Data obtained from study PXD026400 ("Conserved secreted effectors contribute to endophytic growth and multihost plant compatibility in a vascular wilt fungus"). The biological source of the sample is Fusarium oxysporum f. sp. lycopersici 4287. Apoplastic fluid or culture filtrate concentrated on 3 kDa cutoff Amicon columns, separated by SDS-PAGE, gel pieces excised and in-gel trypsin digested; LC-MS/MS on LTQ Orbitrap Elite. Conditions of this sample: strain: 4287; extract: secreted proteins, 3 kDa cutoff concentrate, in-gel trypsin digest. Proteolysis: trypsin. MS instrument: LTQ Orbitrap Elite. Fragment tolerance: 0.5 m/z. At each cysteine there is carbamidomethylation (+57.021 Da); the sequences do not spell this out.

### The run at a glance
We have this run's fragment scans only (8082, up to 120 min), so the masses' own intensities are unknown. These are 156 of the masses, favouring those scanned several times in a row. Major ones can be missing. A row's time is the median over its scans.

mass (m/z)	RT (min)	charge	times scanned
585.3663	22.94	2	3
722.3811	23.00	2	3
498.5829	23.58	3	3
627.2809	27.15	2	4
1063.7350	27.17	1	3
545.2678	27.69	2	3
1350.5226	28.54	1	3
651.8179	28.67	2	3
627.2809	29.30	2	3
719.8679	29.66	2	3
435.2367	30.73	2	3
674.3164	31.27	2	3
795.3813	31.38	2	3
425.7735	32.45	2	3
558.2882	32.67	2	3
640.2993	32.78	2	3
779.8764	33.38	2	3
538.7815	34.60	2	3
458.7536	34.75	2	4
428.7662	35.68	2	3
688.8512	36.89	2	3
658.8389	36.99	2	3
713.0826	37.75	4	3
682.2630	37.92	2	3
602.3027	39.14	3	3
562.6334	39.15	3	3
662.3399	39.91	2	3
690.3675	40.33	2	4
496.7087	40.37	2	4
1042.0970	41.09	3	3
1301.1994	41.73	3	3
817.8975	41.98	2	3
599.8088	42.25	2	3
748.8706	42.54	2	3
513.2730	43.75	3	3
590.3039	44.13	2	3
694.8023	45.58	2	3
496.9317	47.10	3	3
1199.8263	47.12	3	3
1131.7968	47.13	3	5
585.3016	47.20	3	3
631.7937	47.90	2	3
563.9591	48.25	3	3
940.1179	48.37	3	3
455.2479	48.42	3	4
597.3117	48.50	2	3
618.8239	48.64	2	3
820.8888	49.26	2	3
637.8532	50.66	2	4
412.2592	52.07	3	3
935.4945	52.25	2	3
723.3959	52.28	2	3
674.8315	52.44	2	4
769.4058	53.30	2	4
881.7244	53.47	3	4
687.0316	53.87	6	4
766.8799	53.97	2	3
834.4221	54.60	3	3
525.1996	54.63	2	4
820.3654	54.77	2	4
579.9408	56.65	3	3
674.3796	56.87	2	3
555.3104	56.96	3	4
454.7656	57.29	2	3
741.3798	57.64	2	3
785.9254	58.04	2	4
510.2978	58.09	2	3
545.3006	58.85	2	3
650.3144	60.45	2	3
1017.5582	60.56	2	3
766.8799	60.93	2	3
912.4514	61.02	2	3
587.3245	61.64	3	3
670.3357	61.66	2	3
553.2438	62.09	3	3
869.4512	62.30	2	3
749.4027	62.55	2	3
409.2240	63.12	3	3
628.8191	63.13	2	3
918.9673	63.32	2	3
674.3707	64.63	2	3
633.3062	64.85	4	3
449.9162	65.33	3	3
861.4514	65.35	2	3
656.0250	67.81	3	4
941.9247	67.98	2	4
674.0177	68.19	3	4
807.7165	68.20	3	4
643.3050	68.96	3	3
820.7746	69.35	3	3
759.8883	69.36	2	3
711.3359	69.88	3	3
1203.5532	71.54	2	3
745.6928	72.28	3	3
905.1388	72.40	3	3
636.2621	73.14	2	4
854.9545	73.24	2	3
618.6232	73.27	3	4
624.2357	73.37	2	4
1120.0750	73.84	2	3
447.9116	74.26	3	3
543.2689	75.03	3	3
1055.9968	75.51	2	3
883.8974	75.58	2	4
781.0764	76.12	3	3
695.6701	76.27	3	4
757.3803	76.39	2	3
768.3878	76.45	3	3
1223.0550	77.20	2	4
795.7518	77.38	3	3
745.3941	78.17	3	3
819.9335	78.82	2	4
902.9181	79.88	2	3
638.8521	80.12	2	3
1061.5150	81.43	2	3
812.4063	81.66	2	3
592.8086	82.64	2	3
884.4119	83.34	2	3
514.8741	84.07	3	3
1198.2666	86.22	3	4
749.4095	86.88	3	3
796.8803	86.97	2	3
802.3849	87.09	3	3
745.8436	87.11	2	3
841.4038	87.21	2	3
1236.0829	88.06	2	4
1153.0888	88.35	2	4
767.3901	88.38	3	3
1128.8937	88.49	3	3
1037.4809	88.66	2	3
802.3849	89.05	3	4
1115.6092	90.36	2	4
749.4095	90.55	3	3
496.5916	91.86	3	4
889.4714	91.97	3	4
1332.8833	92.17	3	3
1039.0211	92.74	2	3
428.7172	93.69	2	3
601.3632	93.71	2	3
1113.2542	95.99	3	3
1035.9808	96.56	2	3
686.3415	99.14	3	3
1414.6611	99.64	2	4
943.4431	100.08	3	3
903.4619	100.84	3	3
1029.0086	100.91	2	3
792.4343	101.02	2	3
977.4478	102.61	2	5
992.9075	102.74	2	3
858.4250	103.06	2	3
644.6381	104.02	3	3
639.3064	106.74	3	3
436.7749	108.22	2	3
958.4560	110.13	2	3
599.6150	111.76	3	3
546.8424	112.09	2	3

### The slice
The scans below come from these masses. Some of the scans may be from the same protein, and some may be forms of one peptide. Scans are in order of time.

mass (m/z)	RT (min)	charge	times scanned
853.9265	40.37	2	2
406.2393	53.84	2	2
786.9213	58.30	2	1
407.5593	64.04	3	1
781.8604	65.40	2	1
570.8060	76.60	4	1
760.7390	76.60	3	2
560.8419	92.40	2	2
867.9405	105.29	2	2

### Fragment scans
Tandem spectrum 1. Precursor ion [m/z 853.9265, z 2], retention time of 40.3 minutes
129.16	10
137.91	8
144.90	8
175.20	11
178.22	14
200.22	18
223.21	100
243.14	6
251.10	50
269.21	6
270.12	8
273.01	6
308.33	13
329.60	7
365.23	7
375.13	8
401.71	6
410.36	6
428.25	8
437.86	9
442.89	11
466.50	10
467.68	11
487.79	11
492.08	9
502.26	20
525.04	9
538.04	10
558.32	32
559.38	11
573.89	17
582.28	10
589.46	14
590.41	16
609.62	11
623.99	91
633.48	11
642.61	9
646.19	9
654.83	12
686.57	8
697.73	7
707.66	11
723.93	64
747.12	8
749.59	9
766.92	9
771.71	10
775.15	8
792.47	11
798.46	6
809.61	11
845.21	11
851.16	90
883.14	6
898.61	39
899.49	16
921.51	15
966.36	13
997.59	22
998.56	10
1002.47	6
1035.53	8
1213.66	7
Candidate: HIGGETDVPAGDIGVGGR
Assignment confidence: secure, 99%
Next best: nothing close
Source protein: Glutamate dehydrogenase (FOXG_01626, A0A0J9UBL9)
Fragment ions:
175.20 y1
223.21 a2
251.10 b2
308.33 b3
365.23 b4
428.25 y5-NH3
558.32 y6
559.38 y6 isotope
809.61 b8
845.21 prec-H2O(2+)
898.61 y10
899.49 y10 isotope
997.59 y11
998.56 y11 isotope
1213.66 y13

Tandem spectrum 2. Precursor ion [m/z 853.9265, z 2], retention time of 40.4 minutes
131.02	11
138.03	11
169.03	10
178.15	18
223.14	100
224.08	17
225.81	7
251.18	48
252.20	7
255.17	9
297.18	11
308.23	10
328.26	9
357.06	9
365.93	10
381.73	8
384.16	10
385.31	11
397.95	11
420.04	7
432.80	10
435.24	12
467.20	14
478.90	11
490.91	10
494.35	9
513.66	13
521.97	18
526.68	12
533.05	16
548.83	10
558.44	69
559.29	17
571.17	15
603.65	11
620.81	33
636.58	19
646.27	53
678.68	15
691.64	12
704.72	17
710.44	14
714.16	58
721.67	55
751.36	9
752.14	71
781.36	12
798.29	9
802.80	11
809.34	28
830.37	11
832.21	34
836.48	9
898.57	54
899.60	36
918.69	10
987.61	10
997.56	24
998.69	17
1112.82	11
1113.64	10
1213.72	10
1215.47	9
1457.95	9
The same precursor as scan 1 and at about the same time. Shared peaks include that scan's b2, b3, b8, y6, y10, y11 and y13.
Candidate: HIGGETDVPAGDIGVGGR
Assignment confidence: probable, 90%
Next best: nothing close
Source protein: Glutamate dehydrogenase (FOXG_01626, A0A0J9UBL9)
Fragment ions:
223.14 a2
251.18 b2
308.23 b3
494.35 b5
558.44 y6
559.29 y6 isotope
710.44 b7
781.36 a8
809.34 b8
898.57 y10
899.60 y10 isotope
997.56 y11
998.69 y11 isotope
1213.72 y13

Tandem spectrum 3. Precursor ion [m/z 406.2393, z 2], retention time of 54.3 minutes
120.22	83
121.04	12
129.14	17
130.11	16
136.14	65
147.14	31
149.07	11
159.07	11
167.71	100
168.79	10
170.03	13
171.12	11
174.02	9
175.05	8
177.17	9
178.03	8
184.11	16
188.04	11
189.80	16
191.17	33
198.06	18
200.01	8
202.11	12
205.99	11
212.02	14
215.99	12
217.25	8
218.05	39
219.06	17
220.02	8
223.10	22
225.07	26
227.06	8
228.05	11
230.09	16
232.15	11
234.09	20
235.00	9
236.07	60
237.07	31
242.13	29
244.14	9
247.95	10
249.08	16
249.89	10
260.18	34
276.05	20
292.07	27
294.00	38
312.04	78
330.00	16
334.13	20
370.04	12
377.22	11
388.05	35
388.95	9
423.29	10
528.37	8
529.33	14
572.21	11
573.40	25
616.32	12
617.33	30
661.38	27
Candidate: FAGIYLK
Assignment confidence: uncertain, 45%
Next best: another sequence or form [uncertain, 55%]
Source protein: Secreted in xylem 5 (FOXG_22493, A0A0J9WVB5), if the peptide is right
Fragment ions:
129.14 y1-H2O
136.14 immonium Y
147.14 y1
191.17 a2
242.13 y2-H2O
260.18 y2
276.05 b3
423.29 y3

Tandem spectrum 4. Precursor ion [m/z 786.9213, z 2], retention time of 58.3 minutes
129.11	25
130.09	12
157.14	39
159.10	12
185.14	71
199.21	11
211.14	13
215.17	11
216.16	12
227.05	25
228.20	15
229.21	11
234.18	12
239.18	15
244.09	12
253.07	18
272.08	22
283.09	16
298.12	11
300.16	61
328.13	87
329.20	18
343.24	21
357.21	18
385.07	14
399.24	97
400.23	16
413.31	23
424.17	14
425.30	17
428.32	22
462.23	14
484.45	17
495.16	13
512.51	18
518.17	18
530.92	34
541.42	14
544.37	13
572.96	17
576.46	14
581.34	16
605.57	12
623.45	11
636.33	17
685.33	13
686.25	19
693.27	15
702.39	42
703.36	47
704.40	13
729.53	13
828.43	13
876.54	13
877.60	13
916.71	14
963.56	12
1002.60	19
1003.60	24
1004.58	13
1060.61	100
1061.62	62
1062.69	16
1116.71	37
Candidate: VDIALPSATQNEVSK as its M+1 isotope
Assignment confidence: secure, 99%
Next best: nothing close
Source protein: Glutamate dehydrogenase (FOXG_01626, A0A0J9UBL9)
Fragment ions:
129.11 y1-H2O
215.17 b2
216.16 y2-H2O
234.18 y2
300.16 a3
328.13 b3
399.24 b4
400.23 b4 isotope
462.23 y4
484.45 a5
512.51 b5
530.92 y10(2+)
576.46 y5
581.34 a6
876.54 y8
963.56 y9
1060.61 y10
1061.62 y10 isotope

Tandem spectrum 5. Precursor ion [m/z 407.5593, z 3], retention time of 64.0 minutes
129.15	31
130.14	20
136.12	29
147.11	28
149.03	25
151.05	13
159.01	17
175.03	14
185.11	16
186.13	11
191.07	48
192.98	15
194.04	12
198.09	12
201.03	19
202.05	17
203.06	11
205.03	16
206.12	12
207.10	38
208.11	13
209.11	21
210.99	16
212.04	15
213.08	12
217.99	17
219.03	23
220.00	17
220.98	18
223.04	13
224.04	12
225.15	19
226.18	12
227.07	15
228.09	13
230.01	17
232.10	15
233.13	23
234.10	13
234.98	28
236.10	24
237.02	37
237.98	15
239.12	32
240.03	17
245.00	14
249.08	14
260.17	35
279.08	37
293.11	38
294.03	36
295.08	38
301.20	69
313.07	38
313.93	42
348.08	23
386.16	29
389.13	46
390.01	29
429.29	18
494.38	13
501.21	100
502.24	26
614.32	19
Candidate: DRNDLIAYLK
Assignment confidence: favoured, 75%
Next best: another sequence or form [outside chance, 25%]
Source protein: Cytochrome c (FOXG_12815, A0A0J9VQP8), if the peptide is right
Fragment ions:
129.15 y1-H2O
136.12 immonium Y
147.11 y1
260.17 y2
386.16 b3
494.38 y4
501.21 b4
502.24 b4 isotope
614.32 b5

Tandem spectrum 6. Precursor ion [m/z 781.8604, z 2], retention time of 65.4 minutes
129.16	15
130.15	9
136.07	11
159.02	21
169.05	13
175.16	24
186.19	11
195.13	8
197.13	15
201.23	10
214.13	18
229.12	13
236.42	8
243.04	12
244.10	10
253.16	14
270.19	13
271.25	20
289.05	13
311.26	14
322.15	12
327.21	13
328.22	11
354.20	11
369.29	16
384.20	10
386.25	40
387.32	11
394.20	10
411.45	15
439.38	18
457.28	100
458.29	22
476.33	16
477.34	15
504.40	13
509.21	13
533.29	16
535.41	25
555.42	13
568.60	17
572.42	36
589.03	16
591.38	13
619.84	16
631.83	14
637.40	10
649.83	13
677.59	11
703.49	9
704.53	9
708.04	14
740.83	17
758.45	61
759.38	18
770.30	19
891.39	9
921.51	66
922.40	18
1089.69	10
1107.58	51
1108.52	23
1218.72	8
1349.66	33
Candidate: VNGGQWYWDAPNR
Assignment confidence: secure, 99%
Next best: nothing close
Source protein: chitinase (FOXG_10748, A0A0J9VHJ3)
Fragment ions:
136.07 immonium Y
159.02 immonium W
175.16 y1
186.19 a2
197.13 b2-NH3
214.13 b2
253.16 b3-H2O
271.25 b3
311.26 b4-NH3
328.22 b4
369.29 y3-NH3
386.25 y3
387.32 y3 isotope
439.38 y4-H2O or b5-NH3
457.28 y4
458.29 y4 isotope
572.42 y5
758.45 y6
759.38 y6 isotope
921.51 y7
922.40 y7 isotope
1107.58 y8
1108.52 y8 isotope
1218.72 y9-NH3
1349.66 y11

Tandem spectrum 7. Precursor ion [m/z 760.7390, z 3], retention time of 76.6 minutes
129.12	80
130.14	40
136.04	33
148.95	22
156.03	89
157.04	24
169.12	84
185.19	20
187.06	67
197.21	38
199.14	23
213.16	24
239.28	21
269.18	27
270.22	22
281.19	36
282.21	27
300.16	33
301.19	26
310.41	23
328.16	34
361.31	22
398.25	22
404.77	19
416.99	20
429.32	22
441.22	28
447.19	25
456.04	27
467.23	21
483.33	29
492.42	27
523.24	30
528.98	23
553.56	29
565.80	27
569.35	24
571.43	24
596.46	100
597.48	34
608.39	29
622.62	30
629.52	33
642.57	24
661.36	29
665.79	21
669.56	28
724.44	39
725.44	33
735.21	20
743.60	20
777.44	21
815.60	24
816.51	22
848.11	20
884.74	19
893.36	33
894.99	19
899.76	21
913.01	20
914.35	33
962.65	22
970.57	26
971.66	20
Candidate: EGLPVTADKNWVFVKPTELH
Assignment confidence: secure, 99%
Next best: nothing close
Source protein: Phosphorylcholine phosphatase (FOXG_09820, A0A0J9VDR3)
Fragment ions:
156.03 y1
169.12 b2-H2O
187.06 b2
269.18 y2
300.16 b3
398.25 y3
569.35 a6
596.46 y5
597.48 y5 isotope
661.36 y17(3+)
724.44 y6
893.36 y15(2+)
970.57 y8
971.66 y8 isotope

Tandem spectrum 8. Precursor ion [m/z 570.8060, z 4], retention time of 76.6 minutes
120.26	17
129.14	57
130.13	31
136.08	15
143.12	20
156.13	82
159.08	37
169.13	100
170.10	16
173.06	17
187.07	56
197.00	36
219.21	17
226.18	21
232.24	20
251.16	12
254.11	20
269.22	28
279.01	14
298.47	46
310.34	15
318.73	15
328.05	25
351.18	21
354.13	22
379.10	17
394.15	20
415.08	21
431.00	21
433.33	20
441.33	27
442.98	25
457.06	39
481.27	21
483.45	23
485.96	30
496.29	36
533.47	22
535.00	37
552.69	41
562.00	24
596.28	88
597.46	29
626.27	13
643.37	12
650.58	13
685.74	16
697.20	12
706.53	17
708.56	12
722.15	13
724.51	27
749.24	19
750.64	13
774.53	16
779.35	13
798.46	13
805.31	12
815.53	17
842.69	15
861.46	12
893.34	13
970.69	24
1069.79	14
The same neutral mass as scan 7, in a different charge state and at about the same time. Recurring here: that scan's b2, y1, y2, y5, y6 and y8.
Candidate: EGLPVTADKNWVFVKPTELH
Assignment confidence: secure, 99%
Next best: nothing close
Source protein: Phosphorylcholine phosphatase (FOXG_09820, A0A0J9VDR3)
Fragment ions:
120.26 immonium F
156.13 y1
159.08 immonium W
169.13 b2-H2O
187.07 b2
251.16 y2-H2O
269.22 y2
481.27 y4-H2O
485.96 y8(2+)
496.29 b5
596.28 y5
685.74 y11(2+)
706.53 y6-H2O
724.51 y6
779.35 b14(2+)
842.69 y14(2+)
970.69 y8
1069.79 y9

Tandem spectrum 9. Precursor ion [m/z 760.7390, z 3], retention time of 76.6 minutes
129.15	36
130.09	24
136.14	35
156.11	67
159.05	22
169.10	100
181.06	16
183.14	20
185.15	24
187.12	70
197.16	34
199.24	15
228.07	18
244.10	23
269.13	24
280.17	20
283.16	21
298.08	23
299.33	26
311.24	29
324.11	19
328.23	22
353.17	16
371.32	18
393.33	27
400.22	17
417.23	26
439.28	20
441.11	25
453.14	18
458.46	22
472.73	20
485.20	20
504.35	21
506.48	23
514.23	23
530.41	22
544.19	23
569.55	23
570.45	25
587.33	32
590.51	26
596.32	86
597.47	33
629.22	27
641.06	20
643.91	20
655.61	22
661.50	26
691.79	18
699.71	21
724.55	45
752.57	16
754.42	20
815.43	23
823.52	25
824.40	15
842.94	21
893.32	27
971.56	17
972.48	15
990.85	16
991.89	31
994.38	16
The same precursor as scan 7 and at about the same time. Shared peaks include scan 7's b2, y1, y2, y5 and y6.
Candidate: EGLPVTADKNWVFVKPTELH
Assignment confidence: secure, 99%
Next best: nothing close
Source protein: Phosphorylcholine phosphatase (FOXG_09820, A0A0J9VDR3)
Fragment ions:
156.11 y1
169.10 b2-H2O
187.12 b2
269.13 y2
504.35 b10-H2O(2+)
596.32 y5
597.47 y5 isotope
724.55 y6
823.52 y7
824.40 y7 isotope
842.94 b15(2+) or y14(2+)

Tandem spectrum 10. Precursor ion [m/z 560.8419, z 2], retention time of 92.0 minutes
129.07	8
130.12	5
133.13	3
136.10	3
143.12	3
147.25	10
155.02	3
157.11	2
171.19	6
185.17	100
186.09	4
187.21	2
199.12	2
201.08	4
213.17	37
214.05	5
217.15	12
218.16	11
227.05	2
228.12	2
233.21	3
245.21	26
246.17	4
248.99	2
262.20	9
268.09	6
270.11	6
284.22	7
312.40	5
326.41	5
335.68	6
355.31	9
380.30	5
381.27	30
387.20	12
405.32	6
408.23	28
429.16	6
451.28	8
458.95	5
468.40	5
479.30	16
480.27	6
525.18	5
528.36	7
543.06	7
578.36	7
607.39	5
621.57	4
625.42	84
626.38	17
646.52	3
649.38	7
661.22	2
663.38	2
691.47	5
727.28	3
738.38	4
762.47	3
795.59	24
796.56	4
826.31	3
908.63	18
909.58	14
Candidate: LVLGIPFYAK
Assignment confidence: secure, 99%
Next best: nothing close
Source protein: chitinase (FOXG_10748, A0A0J9VHJ3)
Fragment ions:
136.10 immonium Y
147.25 y1
185.17 a2
213.17 b2
326.41 b3
355.31 a4
381.27 y3
468.40 a5
528.36 y4
607.39 y5-H2O
625.42 y5
626.38 y5 isotope
795.59 y7
796.56 y7 isotope
908.63 y8

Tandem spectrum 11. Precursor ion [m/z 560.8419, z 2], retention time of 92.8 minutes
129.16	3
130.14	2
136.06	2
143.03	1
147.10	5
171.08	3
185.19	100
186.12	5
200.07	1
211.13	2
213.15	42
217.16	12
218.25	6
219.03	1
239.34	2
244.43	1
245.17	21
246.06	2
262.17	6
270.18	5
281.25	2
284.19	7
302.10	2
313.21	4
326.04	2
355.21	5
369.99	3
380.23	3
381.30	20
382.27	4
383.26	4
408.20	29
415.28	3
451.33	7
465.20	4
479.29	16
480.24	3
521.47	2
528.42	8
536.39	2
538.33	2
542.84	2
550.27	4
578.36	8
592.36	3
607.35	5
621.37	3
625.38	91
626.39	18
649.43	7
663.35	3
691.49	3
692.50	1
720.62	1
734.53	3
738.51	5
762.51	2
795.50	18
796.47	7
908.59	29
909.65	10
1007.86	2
The same precursor as scan 10. Shared peaks include that scan's b2, y1, y3, y4, y5, y7 and y8.
Candidate: LVLGIPFYAK
Assignment confidence: secure, 99%
Next best: nothing close
Source protein: chitinase (FOXG_10748, A0A0J9VHJ3)
Fragment ions:
129.16 y1-H2O
147.10 y1
185.19 a2
213.15 b2
218.25 y2
313.21 y5(2+)
381.30 y3
382.27 y3 isotope
383.26 b4
528.42 y4
607.35 y5-H2O
625.38 y5
626.39 y5 isotope
738.51 y6
795.50 y7
796.47 y7 isotope
908.59 y8
909.65 y8 isotope

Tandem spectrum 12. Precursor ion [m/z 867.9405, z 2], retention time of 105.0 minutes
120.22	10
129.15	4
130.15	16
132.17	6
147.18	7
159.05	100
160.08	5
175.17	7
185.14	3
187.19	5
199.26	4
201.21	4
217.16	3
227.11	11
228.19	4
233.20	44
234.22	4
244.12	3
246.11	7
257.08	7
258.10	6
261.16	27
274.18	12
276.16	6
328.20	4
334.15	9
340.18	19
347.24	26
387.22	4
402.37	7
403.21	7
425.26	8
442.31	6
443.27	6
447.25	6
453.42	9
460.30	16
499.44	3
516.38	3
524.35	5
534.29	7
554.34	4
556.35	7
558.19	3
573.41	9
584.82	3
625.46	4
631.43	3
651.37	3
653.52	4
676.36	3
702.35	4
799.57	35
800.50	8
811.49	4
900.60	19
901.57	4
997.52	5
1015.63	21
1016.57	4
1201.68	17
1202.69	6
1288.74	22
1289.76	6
Candidate: IFWSWDTPELIAEK
Assignment confidence: secure, 99%
Next best: nothing close
Source protein: chitinase (FOXG_10748, A0A0J9VHJ3)
Fragment ions:
120.22 immonium F
129.15 y1-H2O
130.15 y1-NH3
147.18 y1
159.05 immonium W
233.20 a2
261.16 b2
276.16 y2
347.24 y3
442.31 y4-H2O
443.27 y4-NH3
447.25 b3
460.30 y4
516.38 b4-H2O
534.29 b4
556.35 y5-NH3
573.41 y5
799.57 y7
800.50 y7 isotope
811.49 y13(2+)
900.60 y8
901.57 y8 isotope
997.52 y9-H2O
1015.63 y9
1016.57 y9 isotope
1201.68 y10
1202.69 y10 isotope
1288.74 y11
1289.76 y11 isotope

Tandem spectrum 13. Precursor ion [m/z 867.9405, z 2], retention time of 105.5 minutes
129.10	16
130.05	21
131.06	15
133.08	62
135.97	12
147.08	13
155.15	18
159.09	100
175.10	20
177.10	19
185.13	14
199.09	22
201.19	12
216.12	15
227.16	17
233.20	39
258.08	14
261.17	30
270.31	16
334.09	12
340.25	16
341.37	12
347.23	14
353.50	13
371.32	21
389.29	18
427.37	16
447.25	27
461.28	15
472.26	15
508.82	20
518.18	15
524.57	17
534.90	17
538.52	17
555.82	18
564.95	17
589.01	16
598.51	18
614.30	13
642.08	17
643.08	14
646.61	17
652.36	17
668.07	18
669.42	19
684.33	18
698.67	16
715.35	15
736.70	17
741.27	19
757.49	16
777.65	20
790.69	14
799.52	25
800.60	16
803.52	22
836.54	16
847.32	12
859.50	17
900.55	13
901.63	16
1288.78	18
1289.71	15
The same precursor as scan 12. Recurring here: scan 12's b2, b3, y1, y3, y7, y8 and y11.
Candidate: IFWSWDTPELIAEK
Assignment confidence: probable, 90%
Next best: nothing close
Source protein: chitinase (FOXG_10748, A0A0J9VHJ3)
Fragment ions:
129.10 y1-H2O
147.08 y1
159.09 immonium W
233.20 a2
258.08 y2-H2O
261.17 b2
347.23 y3
447.25 b3
684.33 y6-H2O
799.52 y7
800.60 y7 isotope
900.55 y8
1288.78 y11
1289.71 y11 isotope

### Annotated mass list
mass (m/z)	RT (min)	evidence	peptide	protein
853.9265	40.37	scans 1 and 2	HIGGETDVPAGDIGVGGR	Glutamate dehydrogenase (A0A0J9UBL9)
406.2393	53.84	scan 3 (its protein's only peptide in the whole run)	FAGIYLK (only a guess)	Secreted in xylem 5 (A0A0J9WVB5), if the peptide is right (rests on one peptide)
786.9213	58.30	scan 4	VDIALPSATQNEVSK as its M+1 isotope	Glutamate dehydrogenase (A0A0J9UBL9)
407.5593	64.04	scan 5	DRNDLIAYLK (uncertain)	Cytochrome c (A0A0J9VQP8), if the peptide is right
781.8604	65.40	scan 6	VNGGQWYWDAPNR	chitinase (A0A0J9VHJ3)
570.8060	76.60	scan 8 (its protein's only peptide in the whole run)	EGLPVTADKNWVFVKPTELH	Phosphorylcholine phosphatase (A0A0J9VDR3) (rests on one peptide)
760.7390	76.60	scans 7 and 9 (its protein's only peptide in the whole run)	EGLPVTADKNWVFVKPTELH	Phosphorylcholine phosphatase (A0A0J9VDR3) (rests on one peptide)
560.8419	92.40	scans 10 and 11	LVLGIPFYAK	chitinase (A0A0J9VHJ3)
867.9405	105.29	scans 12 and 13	IFWSWDTPELIAEK	chitinase (A0A0J9VHJ3)

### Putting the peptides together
- Scans 1, 2 and 4: 2 peptides of Glutamate dehydrogenase (FOXG_01626, A0A0J9UBL9). These scans cover residues 148-165 and 310-324 of its 456 residues.
- Scans 6, 10, 11, 12 and 13: 3 peptides of chitinase (FOXG_10748, A0A0J9VHJ3). These scans cover residues 240-249 and 366-392 of its 432 residues.